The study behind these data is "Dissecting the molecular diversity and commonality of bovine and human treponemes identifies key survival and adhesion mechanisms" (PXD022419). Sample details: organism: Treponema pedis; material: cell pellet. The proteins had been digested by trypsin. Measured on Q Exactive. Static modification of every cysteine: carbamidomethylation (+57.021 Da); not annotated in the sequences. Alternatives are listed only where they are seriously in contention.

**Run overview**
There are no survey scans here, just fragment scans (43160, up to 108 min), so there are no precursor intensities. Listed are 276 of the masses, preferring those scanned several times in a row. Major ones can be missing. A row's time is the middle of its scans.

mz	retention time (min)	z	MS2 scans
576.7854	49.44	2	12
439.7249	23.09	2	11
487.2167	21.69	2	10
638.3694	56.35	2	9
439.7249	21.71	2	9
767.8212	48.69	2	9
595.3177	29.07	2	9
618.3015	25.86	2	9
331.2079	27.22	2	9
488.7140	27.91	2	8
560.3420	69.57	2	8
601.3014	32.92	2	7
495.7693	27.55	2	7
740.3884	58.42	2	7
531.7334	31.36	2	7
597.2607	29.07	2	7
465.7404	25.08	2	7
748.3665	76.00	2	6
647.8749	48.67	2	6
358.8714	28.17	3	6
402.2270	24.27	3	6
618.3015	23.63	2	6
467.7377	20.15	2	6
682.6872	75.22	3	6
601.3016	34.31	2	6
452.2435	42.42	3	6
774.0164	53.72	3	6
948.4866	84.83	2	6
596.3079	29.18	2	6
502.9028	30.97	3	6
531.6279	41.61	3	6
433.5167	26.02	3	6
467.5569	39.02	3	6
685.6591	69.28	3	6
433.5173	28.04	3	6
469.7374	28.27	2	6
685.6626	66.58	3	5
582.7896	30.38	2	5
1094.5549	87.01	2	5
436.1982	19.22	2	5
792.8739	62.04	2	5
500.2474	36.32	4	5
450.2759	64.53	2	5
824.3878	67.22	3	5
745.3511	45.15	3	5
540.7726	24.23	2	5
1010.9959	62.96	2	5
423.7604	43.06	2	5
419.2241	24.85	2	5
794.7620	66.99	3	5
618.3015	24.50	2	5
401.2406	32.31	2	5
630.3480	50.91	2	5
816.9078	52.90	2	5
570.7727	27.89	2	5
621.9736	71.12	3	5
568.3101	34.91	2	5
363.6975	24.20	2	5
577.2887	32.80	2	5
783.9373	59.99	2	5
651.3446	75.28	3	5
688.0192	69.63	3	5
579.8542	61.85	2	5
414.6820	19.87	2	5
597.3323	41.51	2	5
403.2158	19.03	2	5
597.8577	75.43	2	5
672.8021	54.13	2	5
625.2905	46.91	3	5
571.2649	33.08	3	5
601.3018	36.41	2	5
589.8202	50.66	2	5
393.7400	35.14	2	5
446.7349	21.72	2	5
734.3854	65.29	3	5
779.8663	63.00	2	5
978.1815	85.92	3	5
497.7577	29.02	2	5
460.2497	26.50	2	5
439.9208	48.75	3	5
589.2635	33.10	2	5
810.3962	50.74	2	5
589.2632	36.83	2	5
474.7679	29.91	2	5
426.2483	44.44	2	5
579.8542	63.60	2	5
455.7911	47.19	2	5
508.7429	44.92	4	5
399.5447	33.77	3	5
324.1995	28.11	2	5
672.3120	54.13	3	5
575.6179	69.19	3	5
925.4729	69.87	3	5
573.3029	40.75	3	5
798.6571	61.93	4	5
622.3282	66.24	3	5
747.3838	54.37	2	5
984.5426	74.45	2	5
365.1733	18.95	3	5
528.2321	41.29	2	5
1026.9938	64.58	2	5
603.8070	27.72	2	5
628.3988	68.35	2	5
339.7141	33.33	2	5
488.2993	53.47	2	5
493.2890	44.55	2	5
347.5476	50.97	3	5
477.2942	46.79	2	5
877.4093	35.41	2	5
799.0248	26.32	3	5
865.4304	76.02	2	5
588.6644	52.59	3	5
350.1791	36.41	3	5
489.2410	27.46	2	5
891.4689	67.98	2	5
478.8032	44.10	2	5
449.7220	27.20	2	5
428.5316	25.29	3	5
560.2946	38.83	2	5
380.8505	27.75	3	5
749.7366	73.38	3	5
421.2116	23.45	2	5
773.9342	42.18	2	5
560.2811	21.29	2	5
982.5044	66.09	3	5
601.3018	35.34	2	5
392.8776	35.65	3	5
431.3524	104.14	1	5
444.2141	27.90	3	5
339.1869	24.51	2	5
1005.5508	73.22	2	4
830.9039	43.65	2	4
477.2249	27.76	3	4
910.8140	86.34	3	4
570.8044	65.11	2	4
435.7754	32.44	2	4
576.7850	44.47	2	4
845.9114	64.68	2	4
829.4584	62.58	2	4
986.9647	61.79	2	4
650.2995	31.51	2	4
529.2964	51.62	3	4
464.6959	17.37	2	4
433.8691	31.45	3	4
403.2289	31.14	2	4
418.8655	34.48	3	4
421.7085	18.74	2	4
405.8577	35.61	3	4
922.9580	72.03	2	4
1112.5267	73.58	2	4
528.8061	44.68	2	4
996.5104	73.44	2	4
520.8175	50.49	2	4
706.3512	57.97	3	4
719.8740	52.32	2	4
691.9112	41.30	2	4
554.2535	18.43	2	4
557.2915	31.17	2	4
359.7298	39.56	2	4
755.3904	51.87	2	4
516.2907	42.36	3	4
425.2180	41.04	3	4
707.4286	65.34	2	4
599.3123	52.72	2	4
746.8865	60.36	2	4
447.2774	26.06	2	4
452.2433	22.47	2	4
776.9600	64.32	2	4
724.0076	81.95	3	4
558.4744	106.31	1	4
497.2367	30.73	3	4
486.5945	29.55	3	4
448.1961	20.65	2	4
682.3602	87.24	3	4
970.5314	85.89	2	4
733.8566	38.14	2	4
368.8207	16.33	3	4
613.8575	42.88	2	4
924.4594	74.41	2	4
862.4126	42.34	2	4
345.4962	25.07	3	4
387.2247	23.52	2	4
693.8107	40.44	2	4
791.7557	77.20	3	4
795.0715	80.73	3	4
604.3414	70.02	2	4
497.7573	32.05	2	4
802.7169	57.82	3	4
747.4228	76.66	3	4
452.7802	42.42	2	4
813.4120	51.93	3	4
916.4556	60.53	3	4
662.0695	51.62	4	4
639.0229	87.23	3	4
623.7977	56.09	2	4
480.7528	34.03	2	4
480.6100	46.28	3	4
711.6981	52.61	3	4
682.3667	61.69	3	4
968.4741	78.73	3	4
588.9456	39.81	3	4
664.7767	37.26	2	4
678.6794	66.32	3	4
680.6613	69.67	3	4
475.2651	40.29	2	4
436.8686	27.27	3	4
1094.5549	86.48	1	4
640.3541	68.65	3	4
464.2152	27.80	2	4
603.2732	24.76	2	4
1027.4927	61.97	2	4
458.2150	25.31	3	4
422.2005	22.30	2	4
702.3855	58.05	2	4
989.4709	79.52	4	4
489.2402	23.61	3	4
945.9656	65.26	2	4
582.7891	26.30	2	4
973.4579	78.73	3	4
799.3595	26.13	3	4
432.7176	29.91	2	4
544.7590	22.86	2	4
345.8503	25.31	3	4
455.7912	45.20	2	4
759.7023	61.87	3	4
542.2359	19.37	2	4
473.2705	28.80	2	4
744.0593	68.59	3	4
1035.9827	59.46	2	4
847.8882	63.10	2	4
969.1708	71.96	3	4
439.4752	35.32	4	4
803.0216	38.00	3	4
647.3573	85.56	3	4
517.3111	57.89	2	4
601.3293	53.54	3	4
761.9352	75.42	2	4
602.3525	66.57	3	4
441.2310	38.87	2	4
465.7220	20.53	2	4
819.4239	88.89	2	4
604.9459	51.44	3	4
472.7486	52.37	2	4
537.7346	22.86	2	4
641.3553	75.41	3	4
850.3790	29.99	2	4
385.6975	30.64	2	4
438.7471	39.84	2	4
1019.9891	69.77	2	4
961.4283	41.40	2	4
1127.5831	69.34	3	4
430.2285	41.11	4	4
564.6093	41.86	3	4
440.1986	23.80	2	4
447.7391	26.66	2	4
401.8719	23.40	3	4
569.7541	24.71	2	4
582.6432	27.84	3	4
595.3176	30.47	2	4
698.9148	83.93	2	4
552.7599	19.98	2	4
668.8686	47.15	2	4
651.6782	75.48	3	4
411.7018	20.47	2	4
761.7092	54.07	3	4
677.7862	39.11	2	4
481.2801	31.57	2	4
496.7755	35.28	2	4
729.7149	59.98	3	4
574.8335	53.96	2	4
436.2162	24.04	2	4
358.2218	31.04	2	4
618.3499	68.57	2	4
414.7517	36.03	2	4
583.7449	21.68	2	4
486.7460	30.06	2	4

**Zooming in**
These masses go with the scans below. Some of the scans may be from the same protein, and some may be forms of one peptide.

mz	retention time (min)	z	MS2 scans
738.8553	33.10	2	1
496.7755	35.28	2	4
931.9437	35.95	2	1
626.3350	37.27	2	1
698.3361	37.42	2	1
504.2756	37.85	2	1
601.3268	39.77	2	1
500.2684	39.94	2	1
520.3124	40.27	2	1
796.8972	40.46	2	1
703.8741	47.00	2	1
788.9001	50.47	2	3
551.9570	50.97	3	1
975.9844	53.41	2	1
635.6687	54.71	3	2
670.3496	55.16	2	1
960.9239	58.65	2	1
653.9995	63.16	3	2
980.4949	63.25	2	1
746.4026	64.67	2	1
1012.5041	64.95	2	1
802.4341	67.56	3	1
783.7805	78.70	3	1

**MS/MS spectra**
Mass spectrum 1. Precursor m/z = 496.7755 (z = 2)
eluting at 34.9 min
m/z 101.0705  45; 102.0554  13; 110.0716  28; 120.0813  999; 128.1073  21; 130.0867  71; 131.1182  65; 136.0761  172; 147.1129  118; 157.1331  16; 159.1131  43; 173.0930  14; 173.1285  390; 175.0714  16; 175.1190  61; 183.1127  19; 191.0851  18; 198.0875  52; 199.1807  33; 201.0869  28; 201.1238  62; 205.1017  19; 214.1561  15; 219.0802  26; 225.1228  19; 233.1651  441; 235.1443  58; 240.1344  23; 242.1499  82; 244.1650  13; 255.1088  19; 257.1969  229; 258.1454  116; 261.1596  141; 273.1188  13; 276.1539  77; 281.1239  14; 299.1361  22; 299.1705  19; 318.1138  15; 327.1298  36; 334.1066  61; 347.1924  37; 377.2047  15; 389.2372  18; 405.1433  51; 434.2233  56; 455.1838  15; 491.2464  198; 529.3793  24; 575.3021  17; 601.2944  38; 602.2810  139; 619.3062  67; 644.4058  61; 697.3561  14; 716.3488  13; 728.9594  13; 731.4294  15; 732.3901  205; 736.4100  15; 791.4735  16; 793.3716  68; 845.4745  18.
Putative IDs:
- FLLQGSAEK - near certain
Explained peaks:
101.0705,immonium Q
102.0554,immonium E
120.0813,immonium F
130.0867,y1-NH3
147.1129,y1
173.0930,AE-CO internal
201.0869,AE internal
214.1561,LQ-CO internal
233.1651,a2
242.1499,LQ internal
255.1088,QGS-H2O internal
258.1454,y2-H2O
261.1596,b2
273.1188,QGS internal
276.1539,y2
299.1705,LQG internal
347.1924,y3
434.2233,y4
491.2464,y5
601.2944,y6-H2O
602.2810,y6-NH3
619.3062,y6
732.3901,y7
845.4745,y8

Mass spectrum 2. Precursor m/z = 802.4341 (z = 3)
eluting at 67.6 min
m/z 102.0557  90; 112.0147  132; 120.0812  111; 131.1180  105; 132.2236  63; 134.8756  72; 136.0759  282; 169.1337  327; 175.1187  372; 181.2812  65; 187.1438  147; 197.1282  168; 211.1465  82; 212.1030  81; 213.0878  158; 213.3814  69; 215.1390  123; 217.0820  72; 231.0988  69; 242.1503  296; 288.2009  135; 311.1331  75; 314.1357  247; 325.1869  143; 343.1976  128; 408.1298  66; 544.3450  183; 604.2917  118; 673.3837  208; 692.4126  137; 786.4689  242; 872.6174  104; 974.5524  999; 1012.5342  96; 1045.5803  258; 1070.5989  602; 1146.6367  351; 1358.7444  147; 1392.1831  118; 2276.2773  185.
Putative IDs:
- LQTLTQASSVTETASTIEE[Methyl]IIR - toss-up
Explained peaks:
102.0557,immonium E
175.1187,y1
187.1438,TL-CO internal
197.1282,TL-H2O internal
213.0878,TE-H2O internal
215.1390,TL internal
231.0988,TE internal
242.1503,b2
288.2009,y2
325.1869,b3-H2O
343.1976,b3
544.3450,y4
673.3837,y5
786.4689,y6
974.5524,y8
1012.5342,b10-NH3
1045.5803,y9
1146.6367,y10

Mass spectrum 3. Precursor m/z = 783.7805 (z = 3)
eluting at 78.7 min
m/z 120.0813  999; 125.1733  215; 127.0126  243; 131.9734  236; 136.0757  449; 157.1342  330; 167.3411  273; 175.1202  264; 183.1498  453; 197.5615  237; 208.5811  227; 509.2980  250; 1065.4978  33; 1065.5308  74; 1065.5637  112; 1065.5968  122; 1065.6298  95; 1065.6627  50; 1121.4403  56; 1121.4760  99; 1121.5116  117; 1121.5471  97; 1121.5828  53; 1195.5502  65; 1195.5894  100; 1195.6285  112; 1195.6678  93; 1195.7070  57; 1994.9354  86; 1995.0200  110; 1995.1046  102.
Putative IDs: no confident match

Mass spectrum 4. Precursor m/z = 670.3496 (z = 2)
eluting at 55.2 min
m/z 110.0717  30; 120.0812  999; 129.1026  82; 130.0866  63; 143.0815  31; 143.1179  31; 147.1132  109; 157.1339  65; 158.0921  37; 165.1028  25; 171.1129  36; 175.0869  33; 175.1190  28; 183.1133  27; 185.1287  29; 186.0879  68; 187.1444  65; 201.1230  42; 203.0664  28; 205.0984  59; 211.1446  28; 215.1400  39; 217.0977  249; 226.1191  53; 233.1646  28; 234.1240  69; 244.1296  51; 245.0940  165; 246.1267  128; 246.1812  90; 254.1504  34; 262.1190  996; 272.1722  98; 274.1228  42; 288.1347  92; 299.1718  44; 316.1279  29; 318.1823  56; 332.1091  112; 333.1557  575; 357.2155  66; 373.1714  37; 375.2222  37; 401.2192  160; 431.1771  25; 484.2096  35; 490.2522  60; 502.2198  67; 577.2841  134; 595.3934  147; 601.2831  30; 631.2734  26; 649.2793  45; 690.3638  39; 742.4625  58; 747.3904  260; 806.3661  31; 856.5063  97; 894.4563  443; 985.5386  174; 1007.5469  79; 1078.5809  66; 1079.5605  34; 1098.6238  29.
Putative IDs:
- FNAIFGLSDEVK - near certain
Explained peaks:
120.0812,immonium F
129.1026,y1-H2O
130.0866,y1-NH3
143.1179,GL-CO internal
147.1132,y1
157.1339,AI-CO internal
158.0921,NA-CO internal
171.1129,GL internal
183.1133,LS-H2O internal
185.1287,AI internal
186.0879,NA internal
201.1230,LS internal
203.0664,SD internal
205.0984,FG internal
234.1240,a2
245.0940,b2-NH3
246.1812,y2
262.1190,b2
299.1718,NAI internal
316.1279,b3-NH3
318.1823,IFG internal
332.1091,SDE internal
333.1557,b3
357.2155,y3-H2O
373.1714,GLSD internal
375.2222,y3
431.1771,SDEV internal
490.2522,y4
577.2841,y5
690.3638,y6
747.3904,y7
894.4563,y8
1007.5469,y9
1078.5809,y10

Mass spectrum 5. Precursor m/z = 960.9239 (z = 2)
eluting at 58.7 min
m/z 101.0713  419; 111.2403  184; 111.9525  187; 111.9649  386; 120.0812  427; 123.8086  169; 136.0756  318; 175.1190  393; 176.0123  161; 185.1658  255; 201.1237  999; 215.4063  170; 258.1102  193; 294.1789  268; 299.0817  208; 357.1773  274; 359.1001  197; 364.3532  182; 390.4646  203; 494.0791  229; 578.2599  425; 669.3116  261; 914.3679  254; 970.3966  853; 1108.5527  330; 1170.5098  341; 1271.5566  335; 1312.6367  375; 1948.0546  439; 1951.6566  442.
Putative IDs:
- DIQEYTSLGEDESFMR at M+1 - very likely
Explained peaks:
101.0713,immonium Q
120.0812,immonium F
136.0756,immonium Y
175.1190,y1
201.1237,a2
258.1102,QE internal
357.1773,b3
970.3966,y8
1170.5098,y10
1271.5566,y11

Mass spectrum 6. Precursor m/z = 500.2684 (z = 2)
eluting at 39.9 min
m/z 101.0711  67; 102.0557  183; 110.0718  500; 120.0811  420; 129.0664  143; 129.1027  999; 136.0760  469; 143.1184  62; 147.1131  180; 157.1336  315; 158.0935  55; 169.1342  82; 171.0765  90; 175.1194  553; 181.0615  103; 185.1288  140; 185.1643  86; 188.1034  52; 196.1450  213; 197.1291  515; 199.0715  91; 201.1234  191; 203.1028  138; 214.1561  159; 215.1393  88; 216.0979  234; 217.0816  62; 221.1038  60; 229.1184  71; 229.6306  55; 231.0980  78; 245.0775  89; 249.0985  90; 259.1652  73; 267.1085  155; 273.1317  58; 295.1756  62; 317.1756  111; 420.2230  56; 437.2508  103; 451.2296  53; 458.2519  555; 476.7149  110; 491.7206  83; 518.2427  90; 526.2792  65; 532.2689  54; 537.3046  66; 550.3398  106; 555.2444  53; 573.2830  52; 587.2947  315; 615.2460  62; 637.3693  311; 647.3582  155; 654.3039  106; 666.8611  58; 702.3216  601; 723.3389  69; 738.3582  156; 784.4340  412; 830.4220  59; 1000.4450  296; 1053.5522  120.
Putative IDs: not identified

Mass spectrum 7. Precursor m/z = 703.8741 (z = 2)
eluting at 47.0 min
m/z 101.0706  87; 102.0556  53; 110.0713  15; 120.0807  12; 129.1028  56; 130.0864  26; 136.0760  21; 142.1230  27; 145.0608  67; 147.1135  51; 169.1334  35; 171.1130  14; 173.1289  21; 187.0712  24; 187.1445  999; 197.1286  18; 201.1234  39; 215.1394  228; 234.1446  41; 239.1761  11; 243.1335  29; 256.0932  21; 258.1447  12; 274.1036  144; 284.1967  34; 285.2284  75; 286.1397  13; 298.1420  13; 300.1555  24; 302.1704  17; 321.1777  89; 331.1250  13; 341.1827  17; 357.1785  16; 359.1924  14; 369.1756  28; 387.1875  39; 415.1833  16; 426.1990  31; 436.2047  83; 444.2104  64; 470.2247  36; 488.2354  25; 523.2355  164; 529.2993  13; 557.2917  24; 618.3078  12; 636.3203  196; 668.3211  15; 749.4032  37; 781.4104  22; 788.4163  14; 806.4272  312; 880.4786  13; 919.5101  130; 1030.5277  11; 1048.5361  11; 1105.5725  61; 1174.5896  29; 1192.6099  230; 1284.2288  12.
Putative IDs:
- TLSGEIGILSDSSK - near certain
Explained peaks:
102.0556,immonium E
129.1028,y1-H2O
130.0864,y1-NH3
145.0608,SG internal
147.1135,y1
173.1289,LS-CO internal
187.0712,GE internal
187.1445,a2
197.1286,b2-H2O
201.1234,LS internal
215.1394,b2
234.1446,y2
243.1335,EI internal
256.0932,SGE-H2O internal
258.1447,LSG internal
274.1036,SGE internal
284.1967,IGI internal
300.1555,GEI internal
302.1704,b3
321.1777,y3
341.1827,b4-H2O
357.1785,GEIG internal
359.1924,b4
387.1875,LSGE internal
436.2047,y4
470.2247,b5-H2O
488.2354,b5
523.2355,y5
618.3078,y6-H2O
636.3203,y6
749.4032,y7
788.4163,y8-H2O
806.4272,y8
919.5101,y9
1105.5725,y11
1174.5896,y12-H2O
1192.6099,y12
Another precursor seems to contribute: IGDEIVITAYGEK, charge 2, m/z 704.37; its peaks: b2 171.1130, b3 286.1397, b4 415.1833, y6 668.3211, y7 781.4104, y8 880.4786

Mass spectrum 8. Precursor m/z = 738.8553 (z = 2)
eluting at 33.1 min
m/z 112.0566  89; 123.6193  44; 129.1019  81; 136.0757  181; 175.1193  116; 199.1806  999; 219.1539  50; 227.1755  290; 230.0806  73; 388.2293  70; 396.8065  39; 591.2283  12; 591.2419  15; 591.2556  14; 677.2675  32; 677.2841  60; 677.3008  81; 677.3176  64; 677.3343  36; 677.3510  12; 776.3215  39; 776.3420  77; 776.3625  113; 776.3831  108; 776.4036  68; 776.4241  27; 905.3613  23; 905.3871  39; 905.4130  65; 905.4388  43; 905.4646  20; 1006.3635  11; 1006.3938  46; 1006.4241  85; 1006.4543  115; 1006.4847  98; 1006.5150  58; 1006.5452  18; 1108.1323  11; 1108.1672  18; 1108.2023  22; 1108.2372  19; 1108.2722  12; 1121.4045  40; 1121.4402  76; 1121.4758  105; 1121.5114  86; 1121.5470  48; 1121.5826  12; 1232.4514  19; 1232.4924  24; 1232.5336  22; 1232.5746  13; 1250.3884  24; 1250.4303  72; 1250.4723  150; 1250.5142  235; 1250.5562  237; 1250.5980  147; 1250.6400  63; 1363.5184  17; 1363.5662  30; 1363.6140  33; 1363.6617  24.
Putative IDs:
- IIEDTEVCENVR - near certain
Explained peaks:
175.1193,y1
199.1806,a2
227.1755,b2
388.2293,y3
677.3008,y5
776.3625,y6
905.4130,y7
1006.4543,y8
1121.4758,y9
1232.5336,y10-H2O
1250.5142,y10
1363.6140,y11

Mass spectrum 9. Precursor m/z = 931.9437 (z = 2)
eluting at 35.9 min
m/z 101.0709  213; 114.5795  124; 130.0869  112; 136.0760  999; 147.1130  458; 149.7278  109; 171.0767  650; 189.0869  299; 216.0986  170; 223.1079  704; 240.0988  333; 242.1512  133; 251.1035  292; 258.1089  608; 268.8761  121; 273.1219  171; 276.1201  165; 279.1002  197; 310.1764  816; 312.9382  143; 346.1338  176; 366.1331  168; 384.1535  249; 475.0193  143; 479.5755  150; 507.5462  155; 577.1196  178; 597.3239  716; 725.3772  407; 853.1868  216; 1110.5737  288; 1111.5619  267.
Putative IDs:
- TSSYDAQSNAIQSTVYK - very likely
Explained peaks:
101.0709,immonium Q
130.0869,y1-NH3
136.0760,immonium Y
147.1130,y1
171.0767,b2-H2O
189.0869,b2
216.0986,QS internal
223.1079,SY-CO internal
242.1512,IQ internal
251.1035,SY internal
258.1089,b3-H2O
276.1201,b3
310.1764,y2
597.3239,y5
725.3772,y6
1110.5737,y10

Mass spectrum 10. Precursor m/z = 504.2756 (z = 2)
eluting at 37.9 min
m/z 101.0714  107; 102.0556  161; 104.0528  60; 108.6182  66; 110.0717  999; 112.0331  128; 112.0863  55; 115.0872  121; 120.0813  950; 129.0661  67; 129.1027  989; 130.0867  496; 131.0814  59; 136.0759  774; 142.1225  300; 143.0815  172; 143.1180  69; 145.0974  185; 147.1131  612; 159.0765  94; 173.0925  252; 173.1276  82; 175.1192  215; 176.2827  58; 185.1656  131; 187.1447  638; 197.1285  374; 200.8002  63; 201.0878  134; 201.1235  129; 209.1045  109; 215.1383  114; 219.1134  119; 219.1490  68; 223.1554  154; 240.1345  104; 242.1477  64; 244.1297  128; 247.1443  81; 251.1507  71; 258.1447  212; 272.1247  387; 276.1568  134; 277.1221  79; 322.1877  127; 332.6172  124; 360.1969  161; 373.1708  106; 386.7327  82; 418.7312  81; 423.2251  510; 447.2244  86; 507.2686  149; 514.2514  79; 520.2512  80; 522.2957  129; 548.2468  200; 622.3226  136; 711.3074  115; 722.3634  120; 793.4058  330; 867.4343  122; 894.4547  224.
Putative IDs:
- ITAAEVFEK - near certain
Explained peaks:
102.0556,immonium E
120.0813,immonium F
129.1027,y1-H2O
130.0867,y1-NH3
147.1131,y1
187.1447,a2
197.1285,b2-H2O
215.1383,b2
244.1297,TAA internal
258.1447,y2-H2O
272.1247,AAE internal
276.1568,y2
373.1708,TAAE internal
423.2251,y3
447.2244,AEVF internal
522.2957,y4
722.3634,y6
793.4058,y7
894.4547,y8

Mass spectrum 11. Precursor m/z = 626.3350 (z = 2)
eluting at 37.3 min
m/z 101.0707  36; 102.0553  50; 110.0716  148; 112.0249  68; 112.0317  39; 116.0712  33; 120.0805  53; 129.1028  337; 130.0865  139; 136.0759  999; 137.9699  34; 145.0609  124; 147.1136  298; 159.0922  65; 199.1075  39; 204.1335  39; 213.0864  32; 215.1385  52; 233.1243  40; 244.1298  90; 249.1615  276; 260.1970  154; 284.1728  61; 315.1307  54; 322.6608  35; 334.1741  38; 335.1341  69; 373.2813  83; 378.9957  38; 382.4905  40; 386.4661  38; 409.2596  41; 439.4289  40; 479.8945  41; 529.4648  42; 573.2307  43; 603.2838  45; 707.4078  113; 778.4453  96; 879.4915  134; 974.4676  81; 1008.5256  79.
Putative IDs:
- SGVETANGYLLK - near certain
Explained peaks:
102.0553,immonium E
129.1028,y1-H2O
130.0865,y1-NH3
136.0759,immonium Y
145.0609,b2
147.1136,y1
244.1298,b3
260.1970,y2
334.1741,GYL internal
335.1341,NGY internal
373.2813,y3
707.4078,y6
778.4453,y7
879.4915,y8
974.4676,b10-H2O

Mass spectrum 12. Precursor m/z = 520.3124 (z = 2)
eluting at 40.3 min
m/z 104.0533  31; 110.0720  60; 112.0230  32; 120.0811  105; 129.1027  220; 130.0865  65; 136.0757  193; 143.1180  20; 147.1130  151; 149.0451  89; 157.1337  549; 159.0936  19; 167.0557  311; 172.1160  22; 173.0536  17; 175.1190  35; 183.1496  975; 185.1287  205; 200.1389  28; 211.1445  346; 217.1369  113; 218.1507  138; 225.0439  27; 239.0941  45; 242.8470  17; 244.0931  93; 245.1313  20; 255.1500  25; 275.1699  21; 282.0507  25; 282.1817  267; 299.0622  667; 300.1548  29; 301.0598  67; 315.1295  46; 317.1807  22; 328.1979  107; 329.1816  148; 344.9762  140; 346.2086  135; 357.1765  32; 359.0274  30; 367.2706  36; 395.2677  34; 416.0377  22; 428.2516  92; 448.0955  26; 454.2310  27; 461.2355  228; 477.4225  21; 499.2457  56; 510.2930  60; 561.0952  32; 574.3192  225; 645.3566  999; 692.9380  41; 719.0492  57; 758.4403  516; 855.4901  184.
Putative IDs:
- ALPLAIDQAK - near certain
Explained peaks:
129.1027,y1-H2O
130.0865,y1-NH3
147.1130,y1
157.1337,a2
183.1496,LP-CO internal
185.1287,b2
200.1389,y2-H2O
211.1445,LP internal
218.1507,y2
244.0931,DQ internal
282.1817,b3
300.1548,AID internal
315.1295,DQA internal
328.1979,y3-H2O
329.1816,y3-NH3
346.2086,y3
357.1765,IDQ internal
367.2706,a4
395.2677,b4
428.2516,y8(2+)
461.2355,y4
510.2930,PLAID internal
574.3192,y5
645.3566,y6
758.4403,y7
855.4901,y8

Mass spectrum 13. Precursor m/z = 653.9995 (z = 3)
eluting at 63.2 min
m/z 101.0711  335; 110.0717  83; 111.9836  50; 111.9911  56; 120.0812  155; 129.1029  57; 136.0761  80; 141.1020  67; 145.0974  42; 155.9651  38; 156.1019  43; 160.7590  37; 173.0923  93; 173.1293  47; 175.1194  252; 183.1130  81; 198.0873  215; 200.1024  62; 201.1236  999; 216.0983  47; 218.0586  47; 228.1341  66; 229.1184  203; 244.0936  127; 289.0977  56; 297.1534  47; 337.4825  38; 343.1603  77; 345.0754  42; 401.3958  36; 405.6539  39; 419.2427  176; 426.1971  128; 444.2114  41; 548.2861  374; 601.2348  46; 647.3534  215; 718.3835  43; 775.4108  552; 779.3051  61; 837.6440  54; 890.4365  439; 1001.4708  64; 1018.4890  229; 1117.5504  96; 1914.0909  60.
Putative IDs:
- DINTVTAQVQDGAVEMLR - near certain
Explained peaks:
101.0711,immonium Q
145.0974,TA-CO internal
173.0923,TA internal
175.1194,y1
198.0873,NT-H2O internal
200.1024,AQ internal
201.1236,a2
216.0983,NT internal
228.1341,IN internal
229.1184,b2
244.0936,QD internal
343.1603,b3
419.2427,y3
426.1971,b4-H2O
444.2114,b4
548.2861,y4
647.3534,y5
718.3835,y6
775.4108,y7
890.4365,y8
1001.4708,y9-NH3
1018.4890,y9
1117.5504,y10

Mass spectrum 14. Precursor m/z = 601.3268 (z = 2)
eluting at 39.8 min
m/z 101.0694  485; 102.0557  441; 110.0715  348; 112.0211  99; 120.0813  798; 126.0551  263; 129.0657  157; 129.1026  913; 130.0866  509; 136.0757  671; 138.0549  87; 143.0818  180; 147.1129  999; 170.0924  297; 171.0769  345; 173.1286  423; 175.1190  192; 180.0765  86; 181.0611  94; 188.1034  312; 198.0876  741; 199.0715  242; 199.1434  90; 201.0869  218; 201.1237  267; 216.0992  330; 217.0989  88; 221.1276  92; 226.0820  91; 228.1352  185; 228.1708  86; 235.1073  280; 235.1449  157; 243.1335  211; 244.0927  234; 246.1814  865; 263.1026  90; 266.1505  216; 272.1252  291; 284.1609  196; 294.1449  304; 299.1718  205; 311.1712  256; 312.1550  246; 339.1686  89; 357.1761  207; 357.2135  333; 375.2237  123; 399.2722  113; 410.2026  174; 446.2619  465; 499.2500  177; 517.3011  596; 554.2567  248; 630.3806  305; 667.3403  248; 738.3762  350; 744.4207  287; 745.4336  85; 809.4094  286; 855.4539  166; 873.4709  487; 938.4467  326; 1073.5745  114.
Putative IDs:
- QSIENLAAEVK - near certain
Explained peaks:
101.0694,a1
102.0557,immonium E
129.1026,y1-H2O
130.0866,y1-NH3
143.0818,AA internal
147.1129,y1
173.1286,SI-CO internal
188.1034,a2
198.0876,b2-H2O
199.0715,b2-NH3
201.0869,AE internal
201.1237,SI internal
216.0992,b2
226.0820,EN-H2O internal
228.1352,NL internal
228.1708,y2-H2O
243.1335,IE internal
244.0927,EN internal
246.1814,y2
272.1252,AAE internal
299.1718,NLA internal
311.1712,b3-H2O
312.1550,b3-NH3
339.1686,IEN-H2O internal
357.1761,IEN internal
357.2135,y3-H2O
375.2237,y3
446.2619,y4
517.3011,y5
554.2567,b5-H2O
630.3806,y6
667.3403,b6-H2O
738.3762,b7-H2O
744.4207,y7
809.4094,b8-H2O
855.4539,y8-H2O
873.4709,y8
938.4467,b9-H2O
1073.5745,y10

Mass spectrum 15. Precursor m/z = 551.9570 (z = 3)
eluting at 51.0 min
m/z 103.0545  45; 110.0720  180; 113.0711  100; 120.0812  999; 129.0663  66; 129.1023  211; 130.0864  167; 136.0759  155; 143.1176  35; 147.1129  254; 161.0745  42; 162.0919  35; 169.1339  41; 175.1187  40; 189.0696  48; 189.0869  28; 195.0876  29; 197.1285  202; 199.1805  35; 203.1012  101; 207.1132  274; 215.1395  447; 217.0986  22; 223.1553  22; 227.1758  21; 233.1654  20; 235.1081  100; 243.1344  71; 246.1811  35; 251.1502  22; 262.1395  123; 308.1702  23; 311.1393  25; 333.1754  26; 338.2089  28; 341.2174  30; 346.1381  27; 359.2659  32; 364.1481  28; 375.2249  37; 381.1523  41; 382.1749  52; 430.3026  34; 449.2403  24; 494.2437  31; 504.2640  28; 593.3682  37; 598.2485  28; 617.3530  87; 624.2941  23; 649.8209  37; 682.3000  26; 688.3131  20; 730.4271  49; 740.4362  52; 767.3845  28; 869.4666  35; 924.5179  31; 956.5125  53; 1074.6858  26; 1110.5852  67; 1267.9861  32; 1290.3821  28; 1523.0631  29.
Putative IDs:
- EILGMGEGHIIELDK - near certain
Explained peaks:
110.0720,immonium H
129.1023,y1-H2O
130.0864,y1-NH3
147.1129,y1
215.1395,a2
243.1344,b2
262.1395,y2
308.1702,GHI internal
338.2089,b3-H2O
375.2249,y3
381.1523,GEGH internal
504.2640,y4
617.3530,y5
649.8209,y12(2+)
730.4271,y6
924.5179,y8
1110.5852,y10

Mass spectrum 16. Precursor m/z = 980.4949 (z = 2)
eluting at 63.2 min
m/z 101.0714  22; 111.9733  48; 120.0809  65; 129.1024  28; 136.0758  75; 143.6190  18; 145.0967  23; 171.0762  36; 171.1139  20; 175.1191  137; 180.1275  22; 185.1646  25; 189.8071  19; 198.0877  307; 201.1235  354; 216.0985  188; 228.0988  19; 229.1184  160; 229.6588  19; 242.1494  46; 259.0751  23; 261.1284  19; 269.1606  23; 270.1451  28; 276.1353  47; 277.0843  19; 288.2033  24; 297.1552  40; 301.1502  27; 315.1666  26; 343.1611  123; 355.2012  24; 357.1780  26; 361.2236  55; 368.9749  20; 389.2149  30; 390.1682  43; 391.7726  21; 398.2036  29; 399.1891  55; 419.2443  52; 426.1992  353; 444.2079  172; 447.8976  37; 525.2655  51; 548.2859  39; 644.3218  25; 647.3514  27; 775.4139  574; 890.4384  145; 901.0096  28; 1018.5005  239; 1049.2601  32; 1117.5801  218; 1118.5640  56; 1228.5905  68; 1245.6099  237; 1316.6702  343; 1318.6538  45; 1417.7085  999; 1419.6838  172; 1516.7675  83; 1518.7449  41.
Same neutral mass as scan 13, in a different charge state and at about the same time. Recurring here: that scan's b4, y1, y3, y4, y5, y7, y8 and y9.
Putative IDs:
- DINTVTAQVQDGAVEMLR - near certain
Explained peaks:
101.0714,immonium Q
171.1139,AV internal
175.1191,y1
198.0877,NT-H2O internal
201.1235,a2
216.0985,NT internal
229.1184,b2
288.2033,y2
301.1502,TAQ internal
315.1666,a3
343.1611,b3
357.1780,GAVE internal
419.2443,y3
426.1992,b4-H2O
444.2079,b4
525.2655,b5-H2O
548.2859,y4
644.3218,b6
647.3514,y5
775.4139,y7
890.4384,y8
1018.5005,y9
1117.5801,y10
1228.5905,y11-NH3
1245.6099,y11
1316.6702,y12
1417.7085,y13
1516.7675,y14

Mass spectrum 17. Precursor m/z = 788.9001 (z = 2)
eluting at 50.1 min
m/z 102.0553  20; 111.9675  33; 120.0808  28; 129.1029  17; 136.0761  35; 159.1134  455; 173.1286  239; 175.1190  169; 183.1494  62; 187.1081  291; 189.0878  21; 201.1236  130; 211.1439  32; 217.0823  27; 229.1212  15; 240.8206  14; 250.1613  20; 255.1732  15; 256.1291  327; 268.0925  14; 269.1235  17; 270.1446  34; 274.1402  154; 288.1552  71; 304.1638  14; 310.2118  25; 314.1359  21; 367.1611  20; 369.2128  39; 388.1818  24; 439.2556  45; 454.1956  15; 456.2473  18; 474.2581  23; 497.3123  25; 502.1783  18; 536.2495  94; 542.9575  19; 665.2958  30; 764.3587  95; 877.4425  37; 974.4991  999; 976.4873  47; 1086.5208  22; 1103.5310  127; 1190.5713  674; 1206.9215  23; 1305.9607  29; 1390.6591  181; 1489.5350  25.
Putative IDs:
- SVSISEPIVEMTER - near certain
Explained peaks:
102.0553,immonium E
159.1134,a2
173.1286,SI-CO internal
175.1190,y1
183.1494,PI-CO internal
187.1081,b2
189.0878,SE-CO internal
201.1236,SI internal
211.1439,PI internal
217.0823,SE internal
256.1291,b3-H2O
270.1446,SIS-H2O internal
274.1402,b3
288.1552,SIS internal
304.1638,y2
310.2118,PIV internal
314.1359,SEP internal
369.2128,b4-H2O
388.1818,y3-NH3
439.2556,EPIV internal
456.2473,b5-H2O
474.2581,b5
536.2495,y4
665.2958,y5
764.3587,y6
877.4425,y7
974.4991,y8
1086.5208,y9-NH3
1103.5310,y9
1190.5713,y10

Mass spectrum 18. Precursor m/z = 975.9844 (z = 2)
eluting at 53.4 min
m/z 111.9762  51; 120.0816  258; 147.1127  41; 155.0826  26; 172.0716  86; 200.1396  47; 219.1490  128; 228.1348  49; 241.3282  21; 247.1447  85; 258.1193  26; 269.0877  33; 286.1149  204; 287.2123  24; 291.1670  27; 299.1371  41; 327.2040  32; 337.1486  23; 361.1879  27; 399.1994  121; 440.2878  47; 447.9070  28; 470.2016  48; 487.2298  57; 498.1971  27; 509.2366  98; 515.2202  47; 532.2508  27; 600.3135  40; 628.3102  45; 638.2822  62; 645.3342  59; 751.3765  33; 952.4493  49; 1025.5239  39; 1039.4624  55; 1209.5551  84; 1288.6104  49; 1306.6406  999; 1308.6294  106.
Putative IDs:
- FVNGNIPGLSSNLESMSGK - near certain
Explained peaks:
120.0816,immonium F
147.1127,y1
155.0826,PG internal
172.0716,NG internal
200.1396,NI-CO internal
219.1490,a2
228.1348,NI internal
247.1447,b2
286.1149,NGN internal
291.1670,y3
361.1879,b3
399.1994,NGNI internal
509.2366,y5
515.2202,b5-NH3
532.2508,b5
628.3102,b6-NH3
638.2822,y6
645.3342,b6
751.3765,y7
952.4493,y9
1039.4624,y10
1209.5551,y12
1288.6104,y13-H2O
1306.6406,y13

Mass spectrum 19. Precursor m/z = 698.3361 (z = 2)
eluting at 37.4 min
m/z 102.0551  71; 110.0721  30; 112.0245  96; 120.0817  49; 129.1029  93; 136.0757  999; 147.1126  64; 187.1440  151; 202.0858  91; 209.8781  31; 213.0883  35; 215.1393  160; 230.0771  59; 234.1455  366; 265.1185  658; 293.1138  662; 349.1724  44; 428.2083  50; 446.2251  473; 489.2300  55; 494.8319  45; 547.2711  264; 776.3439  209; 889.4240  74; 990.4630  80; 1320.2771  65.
Putative IDs:
- YEITINDTPDSK - near certain
Explained peaks:
102.0551,immonium E
129.1029,y1-H2O
136.0757,immonium Y
147.1126,y1
187.1440,IT-CO internal
213.0883,PD internal
215.1393,IT internal
230.0771,ND internal
234.1455,y2
265.1185,a2
293.1138,b2
349.1724,y3
446.2251,y4
489.2300,b4-H2O
547.2711,y5
776.3439,y7
889.4240,y8

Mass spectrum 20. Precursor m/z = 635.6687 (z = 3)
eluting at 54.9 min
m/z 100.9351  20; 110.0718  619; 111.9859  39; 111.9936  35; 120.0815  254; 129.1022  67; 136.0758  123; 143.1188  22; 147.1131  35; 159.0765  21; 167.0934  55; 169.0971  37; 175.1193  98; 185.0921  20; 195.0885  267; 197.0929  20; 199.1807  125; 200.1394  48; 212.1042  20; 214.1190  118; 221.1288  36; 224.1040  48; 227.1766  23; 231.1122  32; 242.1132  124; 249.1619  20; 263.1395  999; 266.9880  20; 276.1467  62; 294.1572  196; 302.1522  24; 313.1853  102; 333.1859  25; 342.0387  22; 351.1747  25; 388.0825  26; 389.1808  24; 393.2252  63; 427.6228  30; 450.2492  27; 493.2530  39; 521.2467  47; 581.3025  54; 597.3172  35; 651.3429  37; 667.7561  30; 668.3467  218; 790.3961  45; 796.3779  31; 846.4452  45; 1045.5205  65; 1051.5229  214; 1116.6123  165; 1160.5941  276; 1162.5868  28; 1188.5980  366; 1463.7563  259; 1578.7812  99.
Putative IDs:
- VNLDAFEPLYRPDLSR - toss-up
- VNLDAFEPIYRPDLSR - long shot
The I/L forms fit the peaks equally well.
Explained peaks under the best match:
120.0815,immonium F
136.0758,immonium Y
175.1193,y1
197.0929,b2-NH3
214.1190,b2
294.1572,y5(2+)
651.3429,b11-NH3(2+)
846.4452,y14(2+)
1116.6123,y9
1162.5868,b10
1463.7563,y12
1578.7812,y13

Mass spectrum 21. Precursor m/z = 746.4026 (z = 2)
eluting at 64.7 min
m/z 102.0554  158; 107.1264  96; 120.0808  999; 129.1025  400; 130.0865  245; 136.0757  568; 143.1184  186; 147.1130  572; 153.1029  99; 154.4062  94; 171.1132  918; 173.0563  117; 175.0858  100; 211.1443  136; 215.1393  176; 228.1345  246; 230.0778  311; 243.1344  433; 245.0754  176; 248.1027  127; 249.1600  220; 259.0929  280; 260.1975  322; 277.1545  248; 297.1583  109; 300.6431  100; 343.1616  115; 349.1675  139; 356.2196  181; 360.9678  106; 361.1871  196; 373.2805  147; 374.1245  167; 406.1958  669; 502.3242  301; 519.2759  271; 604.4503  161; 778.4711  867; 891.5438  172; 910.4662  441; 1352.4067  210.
Putative IDs:
- LGGDEEIYLELLK - near certain
Explained peaks:
102.0554,immonium E
129.1025,y1-H2O
130.0865,y1-NH3
136.0757,immonium Y
143.1184,a2
147.1130,y1
153.1029,b2-H2O
171.1132,b2
173.0563,GD internal
215.1393,EI-CO internal
228.1345,b3
230.0778,GGD internal
243.1344,EI internal
245.0754,DE internal
249.1600,IY-CO internal
259.0929,EE internal
260.1975,y2
277.1545,IY internal
343.1616,b4
356.2196,LEL internal
373.2805,y3
406.1958,EIY internal
502.3242,y4
778.4711,y6

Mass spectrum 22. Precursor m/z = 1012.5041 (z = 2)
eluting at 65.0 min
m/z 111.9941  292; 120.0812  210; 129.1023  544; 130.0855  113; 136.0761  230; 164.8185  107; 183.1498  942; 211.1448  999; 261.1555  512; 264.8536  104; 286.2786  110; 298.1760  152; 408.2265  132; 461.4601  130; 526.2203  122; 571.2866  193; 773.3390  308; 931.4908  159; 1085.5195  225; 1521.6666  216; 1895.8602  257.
Putative IDs:
- LPISGNDEIAQLSDYFNK - very likely
Explained peaks:
120.0812,immonium F
129.1023,y1-H2O
130.0855,y1-NH3
136.0761,immonium Y
183.1498,a2
211.1448,b2
261.1555,y2
298.1760,PIS internal
408.2265,y3
571.2866,y4
773.3390,y6
1085.5195,y9

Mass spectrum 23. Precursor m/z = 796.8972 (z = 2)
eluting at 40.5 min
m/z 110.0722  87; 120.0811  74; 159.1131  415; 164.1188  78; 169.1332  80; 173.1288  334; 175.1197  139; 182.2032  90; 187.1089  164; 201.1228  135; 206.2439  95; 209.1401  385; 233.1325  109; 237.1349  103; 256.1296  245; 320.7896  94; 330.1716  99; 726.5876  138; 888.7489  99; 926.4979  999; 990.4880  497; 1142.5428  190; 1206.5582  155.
Relative to scan 17, this peptide measures about 15.99 Da heavier. Shared peaks include that scan's b2 and y1. Shifted by that mass: that scan's y8 to 990.4880, y10 to 1206.5582.
Putative IDs:
- SVSISEPIVEM[Oxidation]TER - very likely
Explained peaks:
159.1131,a2
175.1197,y1
187.1089,b2
256.1296,b3-H2O
926.4979,y8-CH4SO
990.4880,y8
1206.5582,y10

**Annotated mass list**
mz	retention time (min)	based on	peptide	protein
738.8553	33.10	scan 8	IIEDTEVCENVR	HPt domain-containing protein (S5ZKE0)
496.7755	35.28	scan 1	FLLQGSAEK	HPt domain-containing protein (S5ZKE0)
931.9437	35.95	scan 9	TSSYDAQSNAIQSTVYK	Lipoprotein (S6A995)
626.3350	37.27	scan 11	SGVETANGYLLK	Lipoprotein (S6A995)
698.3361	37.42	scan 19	YEITINDTPDSK	Lipoprotein (S6A995)
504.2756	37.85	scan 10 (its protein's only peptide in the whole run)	ITAAEVFEK	Uncharacterized protein (S5ZR83) (rests on one peptide)
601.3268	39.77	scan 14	QSIENLAAEVK	Methyl-accepting chemotaxis protein (S5ZU28)
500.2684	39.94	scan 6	unlabelled	-
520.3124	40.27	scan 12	ALPLAIDQAK	Lipoprotein (S6A995)
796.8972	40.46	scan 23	SVSISEPIVEM[Oxidation]TER	fliY
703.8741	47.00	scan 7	TLSGEIGILSDSSK	Methyl-accepting chemotaxis protein (S5ZU28)
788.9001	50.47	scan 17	SVSISEPIVEMTER	fliY
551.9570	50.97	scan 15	EILGMGEGHIIELDK	fliY
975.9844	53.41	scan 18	FVNGNIPGLSSNLESMSGK	fliY
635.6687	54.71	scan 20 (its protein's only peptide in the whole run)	VNLDAFEPLYRPDLSR (I or L uncertain)	flgK (rests on one peptide)
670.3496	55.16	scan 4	FNAIFGLSDEVK	Methyl-accepting chemotaxis protein (S5ZU28)
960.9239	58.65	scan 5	DIQEYTSLGEDESFMR at M+1	Lipoprotein (S6A995)
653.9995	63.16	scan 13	DINTVTAQVQDGAVEMLR	Methyl-accepting chemotaxis protein (S5ZU28)
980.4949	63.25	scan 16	DINTVTAQVQDGAVEMLR	Methyl-accepting chemotaxis protein (S5ZU28)
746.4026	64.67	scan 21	LGGDEEIYLELLK	HPt domain-containing protein (S5ZKE0)
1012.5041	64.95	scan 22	LPISGNDEIAQLSDYFNK	Methyl-accepting chemotaxis protein (S5ZU28)
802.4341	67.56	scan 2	LQTLTQASSVTETASTIEE[Methyl]IIR (only a guess)	Methyl-accepting chemotaxis protein (S5ZU28), if the peptide is right
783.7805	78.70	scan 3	unlabelled	-

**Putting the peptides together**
- Scans 1, 8 and 21: 3 peptides of HPt domain-containing protein (TPE_0541, S5ZKE0, Treponema pedis). These scans cover residues 16-28 and 46-66 of its 133 residues.
- Scans 4, 7, 13, 14, 16 and 22: 5 peptides of Methyl-accepting chemotaxis protein (TPE_1170, S5ZU28, Treponema pedis). These scans cover residues 320-337, 544-557, 563-574, 600-617 and 666-676 of its 680 residues. Scan 2 may belong here too.
- Scans 5, 9, 11, 12 and 19: 5 peptides of Lipoprotein (TPE_2712, S6A995, Treponema pedis). These scans cover residues 42-57, 223-234, 328-354 and 367-378 of its 450 residues.
- Scans 15, 17, 18 and 23: 3 peptides of Flagellar motor switch protein FliN (fliY, S6A827, Treponema pedis). These scans cover residues 46-78 and 331-345 of its 389 residues.